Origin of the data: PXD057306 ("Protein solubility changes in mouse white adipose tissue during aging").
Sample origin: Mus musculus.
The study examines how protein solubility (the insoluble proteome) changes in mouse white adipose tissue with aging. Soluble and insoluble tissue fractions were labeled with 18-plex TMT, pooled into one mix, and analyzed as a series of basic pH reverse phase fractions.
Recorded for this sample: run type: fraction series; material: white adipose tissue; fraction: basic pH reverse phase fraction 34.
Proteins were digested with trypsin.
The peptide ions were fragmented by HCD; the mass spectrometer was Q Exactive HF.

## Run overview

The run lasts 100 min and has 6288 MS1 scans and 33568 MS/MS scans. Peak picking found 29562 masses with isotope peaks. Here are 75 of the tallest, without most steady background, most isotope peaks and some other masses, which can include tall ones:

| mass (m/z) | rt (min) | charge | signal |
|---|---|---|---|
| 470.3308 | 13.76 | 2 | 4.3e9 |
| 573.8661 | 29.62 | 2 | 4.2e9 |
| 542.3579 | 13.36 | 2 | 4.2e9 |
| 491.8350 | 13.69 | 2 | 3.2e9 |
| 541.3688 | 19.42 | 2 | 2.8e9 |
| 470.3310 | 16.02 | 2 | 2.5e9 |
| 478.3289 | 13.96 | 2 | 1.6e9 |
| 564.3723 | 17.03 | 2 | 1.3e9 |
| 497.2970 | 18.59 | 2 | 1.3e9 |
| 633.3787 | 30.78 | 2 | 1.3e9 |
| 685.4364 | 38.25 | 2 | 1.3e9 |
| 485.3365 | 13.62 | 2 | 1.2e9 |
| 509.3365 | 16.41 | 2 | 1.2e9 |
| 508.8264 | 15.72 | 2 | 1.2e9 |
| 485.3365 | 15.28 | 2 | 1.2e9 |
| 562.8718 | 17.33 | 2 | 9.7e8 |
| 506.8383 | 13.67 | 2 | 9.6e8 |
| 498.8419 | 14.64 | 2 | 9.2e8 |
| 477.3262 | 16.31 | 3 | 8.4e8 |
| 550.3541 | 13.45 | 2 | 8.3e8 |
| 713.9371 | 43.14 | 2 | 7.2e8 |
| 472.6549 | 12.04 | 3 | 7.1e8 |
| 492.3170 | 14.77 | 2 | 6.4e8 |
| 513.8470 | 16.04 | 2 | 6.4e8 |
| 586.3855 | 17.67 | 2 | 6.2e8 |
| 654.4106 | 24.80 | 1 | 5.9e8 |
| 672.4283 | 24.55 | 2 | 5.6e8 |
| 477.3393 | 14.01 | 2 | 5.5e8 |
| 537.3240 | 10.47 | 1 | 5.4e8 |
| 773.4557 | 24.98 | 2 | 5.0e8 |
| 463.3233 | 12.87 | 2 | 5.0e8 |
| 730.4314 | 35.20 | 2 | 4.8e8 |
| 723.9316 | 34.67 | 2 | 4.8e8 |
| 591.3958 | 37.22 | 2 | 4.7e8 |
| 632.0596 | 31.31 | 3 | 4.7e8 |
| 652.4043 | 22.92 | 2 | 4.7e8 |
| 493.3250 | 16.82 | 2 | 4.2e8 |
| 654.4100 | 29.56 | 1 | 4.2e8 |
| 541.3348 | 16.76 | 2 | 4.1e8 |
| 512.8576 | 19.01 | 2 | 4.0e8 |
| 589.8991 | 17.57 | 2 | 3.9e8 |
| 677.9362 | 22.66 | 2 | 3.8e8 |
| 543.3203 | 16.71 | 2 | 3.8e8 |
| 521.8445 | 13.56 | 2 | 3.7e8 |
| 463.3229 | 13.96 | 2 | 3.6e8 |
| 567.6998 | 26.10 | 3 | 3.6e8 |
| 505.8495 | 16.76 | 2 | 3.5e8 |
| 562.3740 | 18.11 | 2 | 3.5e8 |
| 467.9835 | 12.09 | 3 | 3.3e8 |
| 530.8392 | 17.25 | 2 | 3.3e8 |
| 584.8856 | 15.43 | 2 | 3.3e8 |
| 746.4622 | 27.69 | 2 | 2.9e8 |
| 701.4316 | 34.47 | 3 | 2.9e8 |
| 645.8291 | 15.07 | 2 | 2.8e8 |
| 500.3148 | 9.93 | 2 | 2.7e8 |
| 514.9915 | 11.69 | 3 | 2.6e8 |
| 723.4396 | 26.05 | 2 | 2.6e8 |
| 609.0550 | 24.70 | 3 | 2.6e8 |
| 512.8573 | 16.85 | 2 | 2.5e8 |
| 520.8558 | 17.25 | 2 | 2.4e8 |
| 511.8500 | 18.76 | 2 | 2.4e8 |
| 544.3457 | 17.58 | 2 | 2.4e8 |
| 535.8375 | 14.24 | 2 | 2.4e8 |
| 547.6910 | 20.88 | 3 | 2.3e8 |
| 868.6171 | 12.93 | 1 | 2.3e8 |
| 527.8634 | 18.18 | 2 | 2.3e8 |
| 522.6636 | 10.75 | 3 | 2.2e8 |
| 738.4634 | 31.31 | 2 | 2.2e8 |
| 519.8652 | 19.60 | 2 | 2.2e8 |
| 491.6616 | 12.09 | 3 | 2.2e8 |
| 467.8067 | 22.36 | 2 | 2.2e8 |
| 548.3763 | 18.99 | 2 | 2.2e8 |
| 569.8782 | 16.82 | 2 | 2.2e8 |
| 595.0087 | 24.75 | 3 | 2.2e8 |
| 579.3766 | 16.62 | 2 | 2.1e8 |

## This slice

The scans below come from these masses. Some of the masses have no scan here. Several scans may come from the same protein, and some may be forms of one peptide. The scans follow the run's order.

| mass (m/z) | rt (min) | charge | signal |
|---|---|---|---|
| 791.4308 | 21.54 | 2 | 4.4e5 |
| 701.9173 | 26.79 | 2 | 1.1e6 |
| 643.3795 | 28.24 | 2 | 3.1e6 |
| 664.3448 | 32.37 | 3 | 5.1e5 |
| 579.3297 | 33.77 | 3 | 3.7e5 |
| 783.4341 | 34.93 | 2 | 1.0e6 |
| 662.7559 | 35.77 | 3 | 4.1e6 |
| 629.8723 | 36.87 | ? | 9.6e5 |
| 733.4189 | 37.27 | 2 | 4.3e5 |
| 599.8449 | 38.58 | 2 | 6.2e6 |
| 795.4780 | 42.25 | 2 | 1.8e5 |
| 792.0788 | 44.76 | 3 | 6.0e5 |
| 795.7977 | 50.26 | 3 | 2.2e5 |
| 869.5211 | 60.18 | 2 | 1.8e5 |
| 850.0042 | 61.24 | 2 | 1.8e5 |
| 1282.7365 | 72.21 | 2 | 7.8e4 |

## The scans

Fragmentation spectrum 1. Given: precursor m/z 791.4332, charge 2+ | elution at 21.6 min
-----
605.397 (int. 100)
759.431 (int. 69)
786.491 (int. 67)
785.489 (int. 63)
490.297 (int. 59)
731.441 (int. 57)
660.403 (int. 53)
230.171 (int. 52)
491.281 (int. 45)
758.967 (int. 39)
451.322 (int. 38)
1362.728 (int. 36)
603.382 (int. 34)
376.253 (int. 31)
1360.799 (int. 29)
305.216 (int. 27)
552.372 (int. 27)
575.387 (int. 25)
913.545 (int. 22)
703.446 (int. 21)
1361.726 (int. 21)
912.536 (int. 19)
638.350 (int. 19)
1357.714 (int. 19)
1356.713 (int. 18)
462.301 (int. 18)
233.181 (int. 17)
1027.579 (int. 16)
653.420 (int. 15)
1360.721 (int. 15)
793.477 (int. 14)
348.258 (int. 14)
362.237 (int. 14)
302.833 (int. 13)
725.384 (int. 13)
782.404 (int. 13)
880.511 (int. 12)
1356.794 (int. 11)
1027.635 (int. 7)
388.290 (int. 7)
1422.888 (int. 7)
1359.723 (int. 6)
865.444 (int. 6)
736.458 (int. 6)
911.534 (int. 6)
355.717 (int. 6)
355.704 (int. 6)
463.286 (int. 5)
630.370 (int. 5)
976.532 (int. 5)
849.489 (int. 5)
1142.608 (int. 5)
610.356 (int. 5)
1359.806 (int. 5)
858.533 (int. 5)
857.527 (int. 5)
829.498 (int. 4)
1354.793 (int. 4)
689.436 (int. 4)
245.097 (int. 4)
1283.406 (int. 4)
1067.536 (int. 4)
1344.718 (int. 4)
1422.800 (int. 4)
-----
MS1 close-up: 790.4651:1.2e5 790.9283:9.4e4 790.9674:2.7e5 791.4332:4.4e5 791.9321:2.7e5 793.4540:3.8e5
Annotation: 305.216 (whole tag), 348.258 (a1+), 376.253 (b1+), 451.322 (y1+), 463.286 (a2+), 491.281 (b2+), 552.372 (y2+), 610.356 (a3+), 638.350 (b3+), 653.420 (y3+), 725.384 (b4+), 736.458 (y4-CH4SO+), 759.431 (p-CH4SO++), 782.404 (b5+), 793.477 (y5-CH4SO+), 865.444 (b6-CH4SO+), 880.511 (y6-CH4SO+), 1027.579 (y7-CH4SO+), 1067.536 (b8-CH4SO+), 1142.608 (y8-CH4SO+)
Sequence: [TMTpro]-ADFSGM[Oxidation]TTK[TMTpro]
P(correct): 0.99
From: Serpin B8 (Serpinb8, O08800)
Probable co-eluting peptide: [TMTpro]-GQIGAPM[Oxidation]PGK[TMTpro], 2+, precursor 790.46. Ions: 490.297 (b2+), 603.382 (b3+), 605.397 (y3+), 660.403 (b4+), 731.441 (b5+), 849.489 (y5+)

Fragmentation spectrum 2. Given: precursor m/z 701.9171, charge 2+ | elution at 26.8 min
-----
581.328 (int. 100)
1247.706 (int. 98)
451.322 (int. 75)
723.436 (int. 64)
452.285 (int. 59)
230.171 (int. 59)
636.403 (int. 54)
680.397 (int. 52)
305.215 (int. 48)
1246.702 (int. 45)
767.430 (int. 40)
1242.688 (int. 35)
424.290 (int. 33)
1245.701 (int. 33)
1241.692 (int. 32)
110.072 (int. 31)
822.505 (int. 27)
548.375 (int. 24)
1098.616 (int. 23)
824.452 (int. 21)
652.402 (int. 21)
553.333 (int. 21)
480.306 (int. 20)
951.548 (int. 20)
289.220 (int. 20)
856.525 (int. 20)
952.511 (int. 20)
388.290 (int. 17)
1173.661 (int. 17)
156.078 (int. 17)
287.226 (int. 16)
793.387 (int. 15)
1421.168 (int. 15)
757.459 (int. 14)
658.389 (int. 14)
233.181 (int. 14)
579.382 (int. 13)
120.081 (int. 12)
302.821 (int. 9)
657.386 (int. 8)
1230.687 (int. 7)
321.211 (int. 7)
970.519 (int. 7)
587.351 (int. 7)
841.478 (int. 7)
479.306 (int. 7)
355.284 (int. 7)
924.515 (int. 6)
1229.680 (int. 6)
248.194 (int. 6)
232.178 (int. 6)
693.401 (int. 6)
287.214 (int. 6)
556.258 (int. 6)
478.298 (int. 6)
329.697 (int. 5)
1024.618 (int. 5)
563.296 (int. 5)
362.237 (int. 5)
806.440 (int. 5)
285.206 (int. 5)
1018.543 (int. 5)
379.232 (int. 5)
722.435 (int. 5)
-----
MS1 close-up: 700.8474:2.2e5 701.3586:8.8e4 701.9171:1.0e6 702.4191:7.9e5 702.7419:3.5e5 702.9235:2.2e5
Annotation: 120.081 (immonium F), 305.215 (whole tag), 424.290 (a1+), 451.322 (y1+), 452.285 (b1+), 553.333 (a2+), 579.382 (y2+), 581.328 (b2+), 636.403 (y3+), 652.402 (a3+), 680.397 (b3+), 693.401 (p-NH3++), 723.436 (y4+), 767.430 (b4+), 806.440 (b5-H2O+), 822.505 (y5+), 824.452 (b5+), 924.515 (a6+), 951.548 (y6+), 952.511 (b6+)
Sequence: [TMTpro]-FEVSGQK[TMTpro]
P(correct): 0.99
From: 1-acyl-sn-glycerol-3-phosphate acyltransferase beta (Agpat2, Q8K3K7)

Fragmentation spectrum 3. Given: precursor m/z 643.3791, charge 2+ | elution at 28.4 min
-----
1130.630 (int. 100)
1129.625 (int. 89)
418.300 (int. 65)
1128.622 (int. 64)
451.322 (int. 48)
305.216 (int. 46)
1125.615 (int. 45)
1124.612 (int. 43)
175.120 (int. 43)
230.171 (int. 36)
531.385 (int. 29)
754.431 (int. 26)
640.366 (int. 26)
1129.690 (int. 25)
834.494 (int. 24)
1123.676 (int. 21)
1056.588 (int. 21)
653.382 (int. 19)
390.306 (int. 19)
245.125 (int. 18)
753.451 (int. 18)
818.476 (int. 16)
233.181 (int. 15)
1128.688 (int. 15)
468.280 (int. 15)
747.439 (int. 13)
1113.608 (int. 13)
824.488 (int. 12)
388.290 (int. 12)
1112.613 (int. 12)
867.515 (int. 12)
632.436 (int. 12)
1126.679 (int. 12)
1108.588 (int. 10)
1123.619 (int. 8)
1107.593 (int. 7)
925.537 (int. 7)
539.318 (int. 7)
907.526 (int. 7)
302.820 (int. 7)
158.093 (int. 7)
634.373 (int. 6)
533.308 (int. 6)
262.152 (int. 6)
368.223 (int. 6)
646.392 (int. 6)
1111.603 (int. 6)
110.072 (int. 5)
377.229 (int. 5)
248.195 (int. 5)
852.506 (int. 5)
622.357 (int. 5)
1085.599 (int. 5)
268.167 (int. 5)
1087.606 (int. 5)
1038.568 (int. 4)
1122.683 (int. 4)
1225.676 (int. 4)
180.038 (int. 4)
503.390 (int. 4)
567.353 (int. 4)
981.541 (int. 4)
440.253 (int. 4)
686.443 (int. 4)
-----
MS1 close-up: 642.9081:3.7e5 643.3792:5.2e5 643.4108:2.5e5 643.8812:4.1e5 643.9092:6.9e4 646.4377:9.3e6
Annotation: 158.093 (y1-NH3+), 175.120 (y1+), 245.125 (y2-NH3+), 262.152 (y2+), 305.216 (whole tag), 468.280 (b1+), 533.308 (y5+), 539.318 (b2+), 622.357 (b3-H2O+), 634.373 (p-H2O++), 640.366 (b3+), 646.392 (y6+), 747.439 (y7+), 753.451 (b4+), 818.476 (y8+), 824.488 (b5+), 907.526 (b6-H2O+), 925.537 (b6+)
Sequence: [TMTpro]-YATLATVSR
P(correct): 0.99
From: Cytoplasmic dynein 1 heavy chain 1 (Dync1h1, Q9JHU4)

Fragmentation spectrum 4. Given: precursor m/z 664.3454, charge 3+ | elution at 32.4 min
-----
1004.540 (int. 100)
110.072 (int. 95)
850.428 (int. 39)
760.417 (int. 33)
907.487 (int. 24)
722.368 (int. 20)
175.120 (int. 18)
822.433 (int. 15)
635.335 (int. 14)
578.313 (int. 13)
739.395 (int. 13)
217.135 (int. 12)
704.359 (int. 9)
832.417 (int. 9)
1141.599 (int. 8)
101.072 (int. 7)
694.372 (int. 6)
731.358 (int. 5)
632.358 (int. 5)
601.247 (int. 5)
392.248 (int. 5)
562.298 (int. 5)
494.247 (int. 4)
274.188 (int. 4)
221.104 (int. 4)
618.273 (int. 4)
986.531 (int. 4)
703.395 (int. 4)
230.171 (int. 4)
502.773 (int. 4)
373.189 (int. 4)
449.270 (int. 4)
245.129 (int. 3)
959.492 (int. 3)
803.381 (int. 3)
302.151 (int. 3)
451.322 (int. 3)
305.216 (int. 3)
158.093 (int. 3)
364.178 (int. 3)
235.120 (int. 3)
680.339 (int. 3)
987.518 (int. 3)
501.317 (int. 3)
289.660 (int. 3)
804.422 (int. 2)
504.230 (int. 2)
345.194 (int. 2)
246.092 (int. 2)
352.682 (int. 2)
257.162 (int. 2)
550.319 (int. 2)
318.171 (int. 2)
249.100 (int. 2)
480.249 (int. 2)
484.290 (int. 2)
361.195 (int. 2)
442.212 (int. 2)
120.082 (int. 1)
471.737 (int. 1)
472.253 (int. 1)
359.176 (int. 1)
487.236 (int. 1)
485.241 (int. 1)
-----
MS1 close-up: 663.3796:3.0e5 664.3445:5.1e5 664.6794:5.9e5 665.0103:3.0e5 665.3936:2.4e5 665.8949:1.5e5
Annotation: 101.072 (immonium Q), 110.072 (immonium H), 120.082 (immonium F), 158.093 (y1-NH3+), 175.120 (y1+), 217.135 (int(PF-CO)), 235.120 (int(HP)), 245.129 (int(PF)), 246.092 (int(MN)), 257.162 (y2-NH3+), 274.188 (y2+), 302.151 (int(PFG)), 305.216 (whole tag), 359.176 (int(MNI)), 373.189 (int(PFGA)), 392.248 (b1+), 449.270 (b2+), 484.290 (y4-NH3+), 485.241 (b7-H2O++), 494.247 (b7++), 501.317 (y4+), 502.773 (y9++), 504.230 (int(PFGAM)), 550.319 (a3+), 578.313 (b3+), 618.273 (int(PFGAMN)), 632.358 (y5+), 635.335 (b4+), 680.339 (b11++), 694.372 (a5+), 703.395 (y6+), 704.359 (b5-H2O+), 722.368 (b5+), 760.417 (y7+), 822.433 (a6+), 832.417 (b6-H2O+), 850.428 (b6+), 907.487 (y8+), 987.518 (y9-NH3+), 1004.540 (y9+), 1141.599 (y10+)
Sequence: [TMTpro]-SGEGSQHPFGAMNIVR
P(correct): 0.99
From: Protein Hikeshi (Hikeshi, Q9DD02)

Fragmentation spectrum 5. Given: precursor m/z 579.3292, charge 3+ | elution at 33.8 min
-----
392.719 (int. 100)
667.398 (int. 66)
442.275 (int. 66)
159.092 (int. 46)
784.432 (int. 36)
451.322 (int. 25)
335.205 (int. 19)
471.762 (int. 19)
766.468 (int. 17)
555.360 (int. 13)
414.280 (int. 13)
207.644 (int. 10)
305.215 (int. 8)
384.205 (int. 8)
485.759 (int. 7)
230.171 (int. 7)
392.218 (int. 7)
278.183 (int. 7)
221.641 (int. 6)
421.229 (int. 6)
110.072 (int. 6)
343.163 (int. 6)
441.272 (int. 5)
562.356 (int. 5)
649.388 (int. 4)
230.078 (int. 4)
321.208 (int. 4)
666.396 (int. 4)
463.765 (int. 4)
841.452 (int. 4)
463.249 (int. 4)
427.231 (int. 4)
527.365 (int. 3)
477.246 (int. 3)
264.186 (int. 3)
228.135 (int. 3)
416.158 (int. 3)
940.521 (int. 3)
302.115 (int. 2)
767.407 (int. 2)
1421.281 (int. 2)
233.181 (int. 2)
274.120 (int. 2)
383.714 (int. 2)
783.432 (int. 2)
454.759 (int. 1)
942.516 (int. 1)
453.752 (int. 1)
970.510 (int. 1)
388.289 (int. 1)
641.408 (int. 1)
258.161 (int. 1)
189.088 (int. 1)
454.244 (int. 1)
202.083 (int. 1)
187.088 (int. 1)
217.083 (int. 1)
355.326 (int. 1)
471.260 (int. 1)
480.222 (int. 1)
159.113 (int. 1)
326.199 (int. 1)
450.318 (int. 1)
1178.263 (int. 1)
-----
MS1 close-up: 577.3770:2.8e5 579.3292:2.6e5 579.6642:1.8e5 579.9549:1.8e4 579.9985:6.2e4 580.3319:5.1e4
Annotation: 110.072 (immonium H), 159.092 (immonium W), 189.088 (int(SE-CO)), 202.083 (int(ND-CO)), 217.083 (int(SE)), 221.641 (b1++), 228.135 (int(IN)), 230.078 (int(ND)), 274.120 (int(DW-CO)), 278.183 (b2++), 302.115 (int(DW)), 305.215 (whole tag), 326.199 (b3-H2O++), 335.205 (b3++), 343.163 (int(IND)), 383.714 (b4-H2O++), 384.205 (b4-NH3++), 392.719 (b4++), 414.280 (a1+), 416.158 (int(NDW)), 442.275 (b1+), 451.322 (y1+), 477.246 (b5-NH3++), 485.759 (b5++), 527.365 (a2+), 555.360 (b2+), 562.356 (y2-H2O+), 641.408 (a3+), 649.388 (y3-H2O+), 667.398 (y3+), 766.468 (y4+), 767.407 (b4-NH3+), 784.432 (b4+), 942.516 (a5+), 970.510 (b5+)
Sequence: [TMTpro]-HINDWVSEK[TMTpro]
P(correct): 0.99
From: Serpin B8 (Serpinb8, O08800)

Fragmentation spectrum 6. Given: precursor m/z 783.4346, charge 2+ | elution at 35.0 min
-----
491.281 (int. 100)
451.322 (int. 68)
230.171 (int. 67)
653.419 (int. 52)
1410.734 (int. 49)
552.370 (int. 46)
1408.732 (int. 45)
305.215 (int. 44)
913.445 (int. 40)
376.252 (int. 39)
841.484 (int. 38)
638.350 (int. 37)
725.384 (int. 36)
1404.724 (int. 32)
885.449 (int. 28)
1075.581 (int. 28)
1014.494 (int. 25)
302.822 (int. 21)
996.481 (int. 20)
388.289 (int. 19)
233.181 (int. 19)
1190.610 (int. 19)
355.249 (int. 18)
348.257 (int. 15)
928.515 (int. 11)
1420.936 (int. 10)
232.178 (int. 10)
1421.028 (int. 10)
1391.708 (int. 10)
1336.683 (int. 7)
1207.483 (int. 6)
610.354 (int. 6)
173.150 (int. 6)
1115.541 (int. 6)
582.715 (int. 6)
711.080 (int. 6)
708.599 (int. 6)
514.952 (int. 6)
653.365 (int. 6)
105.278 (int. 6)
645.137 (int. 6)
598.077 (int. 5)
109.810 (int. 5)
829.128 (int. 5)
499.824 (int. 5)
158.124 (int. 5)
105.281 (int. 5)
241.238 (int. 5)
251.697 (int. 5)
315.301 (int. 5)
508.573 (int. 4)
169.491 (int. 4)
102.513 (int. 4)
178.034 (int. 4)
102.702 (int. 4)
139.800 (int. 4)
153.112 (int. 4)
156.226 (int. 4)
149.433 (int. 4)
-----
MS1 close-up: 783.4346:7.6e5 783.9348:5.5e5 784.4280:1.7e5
Against scan 1, the neutral mass is about 16.00 Da lighter. Shared peaks include that scan's b1+, b2+, b3+, b4+, y1+, y2+ and y3+.
Annotation: 305.215 (whole tag), 348.257 (a1+), 376.252 (b1+), 451.322 (y1+), 491.281 (b2+), 552.370 (y2+), 610.354 (a3+), 638.350 (b3+), 653.419 (y3+), 725.384 (b4+), 841.484 (y5+), 885.449 (a6+), 913.445 (b6+), 928.515 (y6+), 996.481 (b7-H2O+), 1014.494 (b7+), 1075.581 (y7+), 1115.541 (b8+), 1190.610 (y8+)
Sequence: [TMTpro]-ADFSGMTTK[TMTpro]
P(correct): 0.99
From: Serpin B8 (Serpinb8, O08800)

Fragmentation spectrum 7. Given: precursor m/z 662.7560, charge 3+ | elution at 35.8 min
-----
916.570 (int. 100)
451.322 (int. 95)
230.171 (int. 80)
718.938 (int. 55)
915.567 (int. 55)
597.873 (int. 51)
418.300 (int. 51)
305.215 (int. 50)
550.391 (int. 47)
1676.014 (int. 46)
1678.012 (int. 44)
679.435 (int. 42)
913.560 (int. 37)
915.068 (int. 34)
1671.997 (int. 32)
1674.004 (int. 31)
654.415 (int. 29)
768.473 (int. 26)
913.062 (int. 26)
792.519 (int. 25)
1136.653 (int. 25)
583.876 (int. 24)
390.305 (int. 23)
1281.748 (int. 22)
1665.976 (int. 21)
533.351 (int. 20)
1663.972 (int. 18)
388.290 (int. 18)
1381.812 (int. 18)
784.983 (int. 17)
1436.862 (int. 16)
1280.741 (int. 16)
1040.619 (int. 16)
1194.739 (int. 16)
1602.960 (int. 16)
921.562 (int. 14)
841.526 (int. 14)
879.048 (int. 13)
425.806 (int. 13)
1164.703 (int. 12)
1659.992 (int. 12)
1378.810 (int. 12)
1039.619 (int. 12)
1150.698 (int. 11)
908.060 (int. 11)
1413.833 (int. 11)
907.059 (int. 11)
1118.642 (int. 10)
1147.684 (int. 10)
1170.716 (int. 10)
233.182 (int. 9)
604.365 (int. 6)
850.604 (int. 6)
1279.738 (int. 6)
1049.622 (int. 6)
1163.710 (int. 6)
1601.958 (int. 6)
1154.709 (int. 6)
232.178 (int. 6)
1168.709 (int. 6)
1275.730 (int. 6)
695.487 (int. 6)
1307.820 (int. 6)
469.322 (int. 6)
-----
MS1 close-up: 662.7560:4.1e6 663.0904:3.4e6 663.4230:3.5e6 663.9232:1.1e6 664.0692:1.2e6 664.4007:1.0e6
Annotation: 305.215 (whole tag), 390.305 (a1+), 418.300 (b1+), 425.806 (b2++), 451.322 (y1+), 469.322 (b3++), 533.351 (b4++), 550.391 (y2+), 597.873 (b5++), 654.415 (b6++), 679.435 (y3+), 718.938 (b7++), 768.473 (b8++), 784.983 (y8++), 792.519 (y4+), 850.604 (b2+), 921.562 (y5+), 1049.622 (y6+), 1118.642 (y7-H2O+), 1136.653 (y7+), 1194.739 (b5+), 1307.820 (b6+), 1436.862 (b7+)
Sequence: [TMTpro]-IK[TMTpro]SQELEVK[TMTpro]
P(correct): 0.99
From: Cytoplasmic dynein 1 heavy chain 1 (Dync1h1, Q9JHU4)

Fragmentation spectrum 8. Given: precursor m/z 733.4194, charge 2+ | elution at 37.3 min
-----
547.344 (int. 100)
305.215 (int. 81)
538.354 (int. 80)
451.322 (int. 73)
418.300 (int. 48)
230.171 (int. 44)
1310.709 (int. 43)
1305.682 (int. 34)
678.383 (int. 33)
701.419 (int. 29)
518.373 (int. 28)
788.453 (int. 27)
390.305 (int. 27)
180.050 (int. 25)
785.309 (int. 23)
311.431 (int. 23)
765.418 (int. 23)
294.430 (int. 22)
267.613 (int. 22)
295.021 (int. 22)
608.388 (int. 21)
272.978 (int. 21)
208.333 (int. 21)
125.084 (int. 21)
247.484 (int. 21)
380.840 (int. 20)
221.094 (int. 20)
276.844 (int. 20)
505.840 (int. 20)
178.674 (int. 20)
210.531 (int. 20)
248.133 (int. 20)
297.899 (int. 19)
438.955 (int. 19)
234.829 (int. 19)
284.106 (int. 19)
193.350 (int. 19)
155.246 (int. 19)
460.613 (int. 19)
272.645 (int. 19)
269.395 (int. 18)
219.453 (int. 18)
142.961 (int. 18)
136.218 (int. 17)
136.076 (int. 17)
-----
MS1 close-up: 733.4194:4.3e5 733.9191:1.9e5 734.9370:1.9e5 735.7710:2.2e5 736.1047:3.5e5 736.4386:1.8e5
Annotation: 136.076 (immonium Y), 305.215 (whole tag), 390.305 (a1+), 418.300 (b1+), 451.322 (y1+), 538.354 (y2+), 547.344 (b2+), 678.383 (b3+), 701.419 (y3+), 765.418 (b4+), 788.453 (y4+)
Sequence: [TMTpro]-LEMSYSK[TMTpro]
P(correct): 0.99
From: UDP-N-acetylglucosamine--dolichyl-phosphate N-acetylglucosaminephosphotransferase (Dpagt1, P42867)

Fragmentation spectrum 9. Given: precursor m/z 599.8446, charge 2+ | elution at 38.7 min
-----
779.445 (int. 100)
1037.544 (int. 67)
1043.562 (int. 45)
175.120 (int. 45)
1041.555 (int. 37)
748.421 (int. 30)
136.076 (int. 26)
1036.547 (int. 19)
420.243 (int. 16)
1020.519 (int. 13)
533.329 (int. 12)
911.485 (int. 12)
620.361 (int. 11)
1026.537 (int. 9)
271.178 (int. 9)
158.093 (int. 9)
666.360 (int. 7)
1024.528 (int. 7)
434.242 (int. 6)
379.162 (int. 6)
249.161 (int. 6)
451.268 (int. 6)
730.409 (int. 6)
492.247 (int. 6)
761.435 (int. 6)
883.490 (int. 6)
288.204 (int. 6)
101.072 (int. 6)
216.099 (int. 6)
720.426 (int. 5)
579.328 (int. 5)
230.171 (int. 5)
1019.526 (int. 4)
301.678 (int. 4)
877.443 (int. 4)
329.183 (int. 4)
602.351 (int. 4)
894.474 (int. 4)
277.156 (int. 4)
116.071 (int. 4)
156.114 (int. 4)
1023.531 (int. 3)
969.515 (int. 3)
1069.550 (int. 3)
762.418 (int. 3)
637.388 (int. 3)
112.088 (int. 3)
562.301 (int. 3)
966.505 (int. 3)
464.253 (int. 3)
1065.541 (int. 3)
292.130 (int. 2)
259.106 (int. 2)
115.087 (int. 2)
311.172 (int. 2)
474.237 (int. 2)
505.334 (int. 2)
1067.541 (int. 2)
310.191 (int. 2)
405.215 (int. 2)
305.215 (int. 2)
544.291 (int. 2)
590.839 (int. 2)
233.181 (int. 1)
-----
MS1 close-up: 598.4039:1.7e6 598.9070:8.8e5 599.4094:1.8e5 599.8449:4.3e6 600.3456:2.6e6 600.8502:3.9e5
Annotation: 101.072 (immonium Q), 112.088 (immonium R-NH3), 136.076 (immonium Y), 158.093 (y1-NH3+), 175.120 (y1+), 216.099 (int(SQ)), 249.161 (int(YI-CO)), 271.178 (y2-NH3+), 277.156 (int(YI)), 288.204 (y2+), 292.130 (int(QY)), 305.215 (whole tag), 311.172 (int(LSQ-H2O)), 329.183 (int(LSQ)), 379.162 (int(SQY)), 405.215 (int(QYI)), 420.243 (b1+), 434.242 (y3-NH3+), 451.268 (y3+), 492.247 (int(LSQY)), 505.334 (a2+), 533.329 (b2+), 562.301 (y4-NH3+), 579.328 (y4+), 590.839 (p-H2O++), 602.351 (b3-H2O+), 620.361 (b3+), 666.360 (y5+), 720.426 (a4+), 730.409 (b4-H2O+), 748.421 (b4+), 761.435 (y6-H2O+), 762.418 (y6-NH3+), 779.445 (y6+), 883.490 (a5+), 911.485 (b5+)
Sequence: [TMTpro]-DLSQYIR
P(correct): 0.99
From: Lysozyme C-1 (Lyz1, P17897) (or a close relative)

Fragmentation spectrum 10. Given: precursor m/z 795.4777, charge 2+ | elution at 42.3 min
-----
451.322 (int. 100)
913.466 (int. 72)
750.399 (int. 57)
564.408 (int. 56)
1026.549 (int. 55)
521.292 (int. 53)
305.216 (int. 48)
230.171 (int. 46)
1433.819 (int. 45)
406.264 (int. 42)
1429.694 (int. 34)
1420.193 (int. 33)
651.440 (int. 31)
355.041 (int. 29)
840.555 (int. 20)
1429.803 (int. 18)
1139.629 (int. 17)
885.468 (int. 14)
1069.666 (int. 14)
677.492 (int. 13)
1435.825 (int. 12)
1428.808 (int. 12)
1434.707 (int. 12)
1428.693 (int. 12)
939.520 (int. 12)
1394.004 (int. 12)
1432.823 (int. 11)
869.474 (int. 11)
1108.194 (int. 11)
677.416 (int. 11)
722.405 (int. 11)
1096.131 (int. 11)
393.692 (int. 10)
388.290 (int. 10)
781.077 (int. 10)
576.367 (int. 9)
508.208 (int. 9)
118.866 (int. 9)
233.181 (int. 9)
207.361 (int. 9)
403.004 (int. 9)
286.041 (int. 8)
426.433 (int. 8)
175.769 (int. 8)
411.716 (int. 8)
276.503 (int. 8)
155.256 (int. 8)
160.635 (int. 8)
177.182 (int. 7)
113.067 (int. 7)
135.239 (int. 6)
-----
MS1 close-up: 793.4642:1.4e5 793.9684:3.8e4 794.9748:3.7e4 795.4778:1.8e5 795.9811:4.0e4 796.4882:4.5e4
Annotation: 305.216 (whole tag), 406.264 (b1+), 451.322 (y1+), 508.208 (int(DTQY)), 521.292 (b2+), 564.408 (y2+), 677.492 (y3+), 722.405 (a4+), 750.399 (b4+), 840.555 (y4+), 885.468 (a5+), 913.466 (b5+), 1026.549 (b6+), 1069.666 (y6+), 1139.629 (b7+)
Sequence: [TMTpro]-TDTQYLLK[TMTpro]
P(correct): 0.99
From: Serpin B8 (Serpinb8, O08800)

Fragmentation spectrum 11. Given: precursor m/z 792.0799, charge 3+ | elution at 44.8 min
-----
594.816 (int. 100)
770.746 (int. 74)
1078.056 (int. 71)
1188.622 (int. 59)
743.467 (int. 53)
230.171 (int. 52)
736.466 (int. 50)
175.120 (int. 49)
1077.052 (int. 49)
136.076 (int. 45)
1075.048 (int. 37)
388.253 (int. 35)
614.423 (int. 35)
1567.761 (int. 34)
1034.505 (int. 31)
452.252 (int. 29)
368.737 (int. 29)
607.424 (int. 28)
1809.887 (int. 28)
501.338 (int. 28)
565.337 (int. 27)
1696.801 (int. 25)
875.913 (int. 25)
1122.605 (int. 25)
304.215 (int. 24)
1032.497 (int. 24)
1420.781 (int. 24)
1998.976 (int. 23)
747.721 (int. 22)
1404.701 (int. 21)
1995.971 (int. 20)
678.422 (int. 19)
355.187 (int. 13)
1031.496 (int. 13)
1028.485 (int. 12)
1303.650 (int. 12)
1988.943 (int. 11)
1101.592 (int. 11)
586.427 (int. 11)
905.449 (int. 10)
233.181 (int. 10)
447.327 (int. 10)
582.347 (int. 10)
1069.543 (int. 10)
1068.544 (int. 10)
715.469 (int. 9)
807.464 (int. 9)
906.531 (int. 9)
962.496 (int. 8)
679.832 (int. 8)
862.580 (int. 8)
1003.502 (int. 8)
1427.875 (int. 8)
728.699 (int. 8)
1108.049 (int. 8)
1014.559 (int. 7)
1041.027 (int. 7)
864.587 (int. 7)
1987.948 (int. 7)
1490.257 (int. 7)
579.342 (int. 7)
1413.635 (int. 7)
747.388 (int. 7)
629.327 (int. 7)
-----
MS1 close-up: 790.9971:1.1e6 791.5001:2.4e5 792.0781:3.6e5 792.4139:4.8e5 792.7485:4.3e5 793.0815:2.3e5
Annotation: 136.076 (immonium Y), 175.120 (y1+), 304.215 (y2++), 368.737 (y3++), 452.252 (b1+), 501.338 (b2-CH4SO+), 565.337 (b2+), 594.816 (y7++), 607.424 (y2+), 614.423 (b3-CH4SO+), 678.422 (b3+), 736.466 (y3+), 743.467 (b4-CH4SO+), 770.746 (p-CH4SO+++), 807.464 (b4+), 905.449 (y12++), 906.531 (b5-CH4SO+), 1014.559 (y5+), 1101.592 (y6+), 1122.605 (b7-CH4SO+), 1188.622 (y7+), 1303.650 (y8+), 1404.701 (y9+), 1567.761 (y10+), 1696.801 (y11+), 1809.887 (y12+)
Sequence: [TMTpro]-M[Oxidation]LLEYTDSSYDEK[TMTpro]R
P(correct): 0.99
From: Glutathione S-transferase Mu 1 (Gstm1, P10649)

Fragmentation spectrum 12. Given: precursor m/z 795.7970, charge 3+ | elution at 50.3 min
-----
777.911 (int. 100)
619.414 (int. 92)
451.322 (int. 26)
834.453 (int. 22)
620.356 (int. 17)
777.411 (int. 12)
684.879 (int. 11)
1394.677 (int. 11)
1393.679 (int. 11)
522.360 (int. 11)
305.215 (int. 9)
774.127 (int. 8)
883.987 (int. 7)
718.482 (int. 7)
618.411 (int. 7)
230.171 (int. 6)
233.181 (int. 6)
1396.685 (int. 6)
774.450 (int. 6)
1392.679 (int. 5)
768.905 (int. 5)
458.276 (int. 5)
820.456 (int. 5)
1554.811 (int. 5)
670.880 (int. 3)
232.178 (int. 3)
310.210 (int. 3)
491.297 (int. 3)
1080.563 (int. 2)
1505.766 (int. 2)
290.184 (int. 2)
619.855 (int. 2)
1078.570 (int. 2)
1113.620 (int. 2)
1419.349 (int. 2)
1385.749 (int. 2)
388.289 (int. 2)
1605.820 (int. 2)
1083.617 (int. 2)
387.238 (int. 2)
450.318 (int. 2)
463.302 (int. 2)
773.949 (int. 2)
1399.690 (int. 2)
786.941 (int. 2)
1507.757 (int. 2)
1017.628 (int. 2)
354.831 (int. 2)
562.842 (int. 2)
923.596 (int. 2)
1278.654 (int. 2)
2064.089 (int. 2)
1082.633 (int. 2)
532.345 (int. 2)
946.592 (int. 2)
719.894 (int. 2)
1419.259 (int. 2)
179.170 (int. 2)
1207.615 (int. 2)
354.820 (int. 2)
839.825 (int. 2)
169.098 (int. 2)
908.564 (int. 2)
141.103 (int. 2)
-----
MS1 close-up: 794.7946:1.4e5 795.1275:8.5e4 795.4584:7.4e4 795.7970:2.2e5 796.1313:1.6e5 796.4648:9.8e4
Annotation: 141.103 (int(PA-CO)), 169.098 (int(PA)), 305.215 (whole tag), 310.210 (y3++), 451.322 (y1+), 463.302 (a1+), 491.297 (b1+), 522.360 (y2+), 562.842 (b4++), 619.414 (y3+), 620.356 (b5++), 684.879 (b6++), 718.482 (y4+), 768.905 (b8-H2O++), 777.911 (b8++), 834.453 (b9++), 883.987 (b10++), 923.596 (b2+), 946.592 (y6+), 1017.628 (y7+), 1554.811 (b8+)
Sequence: [TMTpro]-WK[TMTpro]NSDEADLVPAK[TMTpro]
P(correct): 0.99
From: Chromobox protein homolog 1 (Cbx1, P83917)

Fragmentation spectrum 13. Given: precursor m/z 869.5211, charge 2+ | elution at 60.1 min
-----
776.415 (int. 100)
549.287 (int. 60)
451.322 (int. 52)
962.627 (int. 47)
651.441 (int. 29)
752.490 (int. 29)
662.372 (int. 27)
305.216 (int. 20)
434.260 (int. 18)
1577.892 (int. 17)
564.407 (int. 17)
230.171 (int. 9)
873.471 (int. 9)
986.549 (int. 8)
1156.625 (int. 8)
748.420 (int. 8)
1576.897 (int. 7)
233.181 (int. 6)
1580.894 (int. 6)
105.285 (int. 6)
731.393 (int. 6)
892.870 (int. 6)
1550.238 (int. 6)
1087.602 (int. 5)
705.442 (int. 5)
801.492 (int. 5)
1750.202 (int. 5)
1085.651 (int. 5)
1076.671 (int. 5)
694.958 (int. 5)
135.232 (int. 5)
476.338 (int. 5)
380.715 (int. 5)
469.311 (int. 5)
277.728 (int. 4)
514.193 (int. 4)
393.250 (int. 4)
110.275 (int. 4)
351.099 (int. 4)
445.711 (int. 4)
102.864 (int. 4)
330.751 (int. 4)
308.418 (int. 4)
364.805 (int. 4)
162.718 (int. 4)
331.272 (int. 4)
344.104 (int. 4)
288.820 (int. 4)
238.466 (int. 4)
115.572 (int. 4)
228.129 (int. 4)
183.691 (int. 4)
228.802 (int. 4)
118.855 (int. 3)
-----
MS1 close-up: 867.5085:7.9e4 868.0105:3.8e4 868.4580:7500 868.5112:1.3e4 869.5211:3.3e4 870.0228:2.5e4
Annotation: 305.216 (whole tag), 434.260 (b1+), 451.322 (y1+), 549.287 (b2+), 564.407 (y2+), 651.441 (y3+), 662.372 (b3+), 748.420 (a4+), 752.490 (y4+), 776.415 (b4+), 873.471 (b5+), 962.627 (y6+), 986.549 (b6+), 1076.671 (y7+), 1087.602 (b7+), 1156.625 (b8-H2O+)
Sequence: [TMTpro]-EDLNPLTSIK[TMTpro]
P(correct): 0.99
From: Sodium channel protein type 7 subunit alpha (Scn7a, B1AYL1)

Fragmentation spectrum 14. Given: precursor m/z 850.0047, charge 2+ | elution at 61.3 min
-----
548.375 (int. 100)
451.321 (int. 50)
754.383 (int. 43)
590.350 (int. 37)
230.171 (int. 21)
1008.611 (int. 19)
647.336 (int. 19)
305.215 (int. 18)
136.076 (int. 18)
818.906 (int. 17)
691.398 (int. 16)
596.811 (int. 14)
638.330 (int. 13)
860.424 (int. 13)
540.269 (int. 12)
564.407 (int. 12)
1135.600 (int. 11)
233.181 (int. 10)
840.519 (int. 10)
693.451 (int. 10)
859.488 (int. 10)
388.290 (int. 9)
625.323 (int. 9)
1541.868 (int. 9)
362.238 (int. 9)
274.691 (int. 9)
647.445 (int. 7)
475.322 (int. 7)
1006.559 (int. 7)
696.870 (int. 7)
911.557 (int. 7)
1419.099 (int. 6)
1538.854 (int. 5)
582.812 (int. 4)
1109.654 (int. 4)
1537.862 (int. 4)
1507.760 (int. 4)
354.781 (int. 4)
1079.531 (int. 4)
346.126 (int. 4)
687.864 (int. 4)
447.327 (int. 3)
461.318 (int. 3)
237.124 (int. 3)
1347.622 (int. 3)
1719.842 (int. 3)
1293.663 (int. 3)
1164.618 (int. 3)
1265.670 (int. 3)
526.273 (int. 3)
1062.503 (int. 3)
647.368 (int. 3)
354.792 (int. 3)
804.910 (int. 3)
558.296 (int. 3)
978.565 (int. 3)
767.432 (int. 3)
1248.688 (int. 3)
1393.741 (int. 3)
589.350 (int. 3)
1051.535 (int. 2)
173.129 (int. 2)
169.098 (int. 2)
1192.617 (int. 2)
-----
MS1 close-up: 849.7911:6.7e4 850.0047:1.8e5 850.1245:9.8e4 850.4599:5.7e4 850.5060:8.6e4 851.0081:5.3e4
Annotation: 305.215 (whole tag), 362.238 (b1+), 447.327 (a2+), 451.321 (y1+), 475.322 (b2+), 558.296 (int(PAFEL)), 564.407 (y2+), 590.350 (b3+), 691.398 (b4+), 693.451 (y3+), 840.519 (y4+), 859.488 (b6+), 911.557 (y5+), 978.565 (a7+), 1006.559 (b7+), 1008.611 (y6+), 1109.654 (y7+), 1135.600 (b8+), 1248.688 (b9+)
Sequence: [TMTpro]-GLDTPAFELK[TMTpro]
P(correct): 0.99
From: Histidine--tRNA ligase, mitochondrial (Hars2, Q99KK9)

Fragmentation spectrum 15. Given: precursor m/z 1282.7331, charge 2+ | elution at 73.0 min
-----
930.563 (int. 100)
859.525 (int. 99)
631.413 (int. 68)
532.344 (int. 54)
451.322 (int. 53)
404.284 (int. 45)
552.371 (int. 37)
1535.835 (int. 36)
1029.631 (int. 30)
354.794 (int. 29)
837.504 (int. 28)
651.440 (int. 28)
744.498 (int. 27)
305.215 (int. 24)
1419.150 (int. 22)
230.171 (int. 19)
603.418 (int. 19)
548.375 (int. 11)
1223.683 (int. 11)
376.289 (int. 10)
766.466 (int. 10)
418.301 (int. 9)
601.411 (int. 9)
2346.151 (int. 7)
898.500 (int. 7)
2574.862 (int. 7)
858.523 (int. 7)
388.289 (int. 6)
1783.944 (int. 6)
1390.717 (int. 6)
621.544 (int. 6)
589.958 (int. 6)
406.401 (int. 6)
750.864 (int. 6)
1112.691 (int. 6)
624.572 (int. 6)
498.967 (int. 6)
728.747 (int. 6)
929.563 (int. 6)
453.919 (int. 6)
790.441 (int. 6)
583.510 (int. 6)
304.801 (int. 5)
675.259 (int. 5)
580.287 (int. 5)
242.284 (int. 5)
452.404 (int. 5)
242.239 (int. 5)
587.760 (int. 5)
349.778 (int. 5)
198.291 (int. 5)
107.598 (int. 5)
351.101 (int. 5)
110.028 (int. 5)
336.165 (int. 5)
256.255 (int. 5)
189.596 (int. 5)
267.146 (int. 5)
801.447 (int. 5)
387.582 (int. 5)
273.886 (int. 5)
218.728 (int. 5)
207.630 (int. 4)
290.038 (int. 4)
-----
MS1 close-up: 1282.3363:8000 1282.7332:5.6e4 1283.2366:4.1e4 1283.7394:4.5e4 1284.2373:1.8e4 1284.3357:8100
Annotation: 305.215 (whole tag), 376.289 (a1+), 404.284 (b1+), 451.322 (y1+), 532.344 (b2+), 552.371 (y2+), 603.418 (a3+), 631.413 (b3+), 651.440 (y3+), 744.498 (b4+), 766.466 (y4+), 837.504 (y5+), 859.525 (b5+), 930.563 (b6+), 1029.631 (b7+), 1223.683 (y9+), 1535.835 (y12+)
Sequence: [TMTpro]-VQVLDAVPTNGLTDADVTK[TMTpro]
P(correct): 0.99
From: 1-acyl-sn-glycerol-3-phosphate acyltransferase beta (Agpat2, Q8K3K7)

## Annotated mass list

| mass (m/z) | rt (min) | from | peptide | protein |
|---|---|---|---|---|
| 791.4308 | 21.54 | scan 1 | [TMTpro]-ADFSGM[Oxidation]TTK[TMTpro] | Serpinb8 |
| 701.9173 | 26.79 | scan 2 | [TMTpro]-FEVSGQK[TMTpro] | Agpat2 |
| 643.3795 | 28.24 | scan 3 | [TMTpro]-YATLATVSR | Dync1h1 |
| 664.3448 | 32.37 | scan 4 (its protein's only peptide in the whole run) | [TMTpro]-SGEGSQHPFGAMNIVR | Hikeshi (rests on one peptide) |
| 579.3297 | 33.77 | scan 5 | [TMTpro]-HINDWVSEK[TMTpro] | Serpinb8 |
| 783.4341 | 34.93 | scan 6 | [TMTpro]-ADFSGMTTK[TMTpro] | Serpinb8 |
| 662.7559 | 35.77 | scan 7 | [TMTpro]-IK[TMTpro]SQELEVK[TMTpro] | Dync1h1 |
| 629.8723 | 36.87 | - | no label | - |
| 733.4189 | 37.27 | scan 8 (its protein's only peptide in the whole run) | [TMTpro]-LEMSYSK[TMTpro] | Dpagt1 (rests on one peptide) |
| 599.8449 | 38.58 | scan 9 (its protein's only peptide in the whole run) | [TMTpro]-DLSQYIR | Lyz1 (or a close relative) (rests on one peptide) |
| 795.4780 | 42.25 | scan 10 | [TMTpro]-TDTQYLLK[TMTpro] | Serpinb8 |
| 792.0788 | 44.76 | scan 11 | [TMTpro]-M[Oxidation]LLEYTDSSYDEK[TMTpro]R | Gstm1 |
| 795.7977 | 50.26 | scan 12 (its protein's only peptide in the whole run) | [TMTpro]-WK[TMTpro]NSDEADLVPAK[TMTpro] | Cbx1 (rests on one peptide) |
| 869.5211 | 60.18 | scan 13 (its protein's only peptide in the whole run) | [TMTpro]-EDLNPLTSIK[TMTpro] | Scn7a (rests on one peptide) |
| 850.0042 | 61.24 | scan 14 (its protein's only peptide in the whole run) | [TMTpro]-GLDTPAFELK[TMTpro] | Hars2 (rests on one peptide) |
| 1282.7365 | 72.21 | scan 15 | [TMTpro]-VQVLDAVPTNGLTDADVTK[TMTpro] | Agpat2 |

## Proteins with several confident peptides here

- Scans 1, 5, 6 and 10: 3 peptides of Serpin B8 (Serpinb8, O08800). These scans cover residues 80-87, 131-139 and 297-305 of its 374 residues.
- Scans 2 and 15: 2 peptides of 1-acyl-sn-glycerol-3-phosphate acyltransferase beta (Agpat2, Q8K3K7). These scans cover residues 78-84 and 225-243 of its 278 residues.
- Scans 3 and 7: 2 peptides of Cytoplasmic dynein 1 heavy chain 1 (Dync1h1, Q9JHU4). These scans cover residues 2348-2356 and 3222-3230 of its 4644 residues.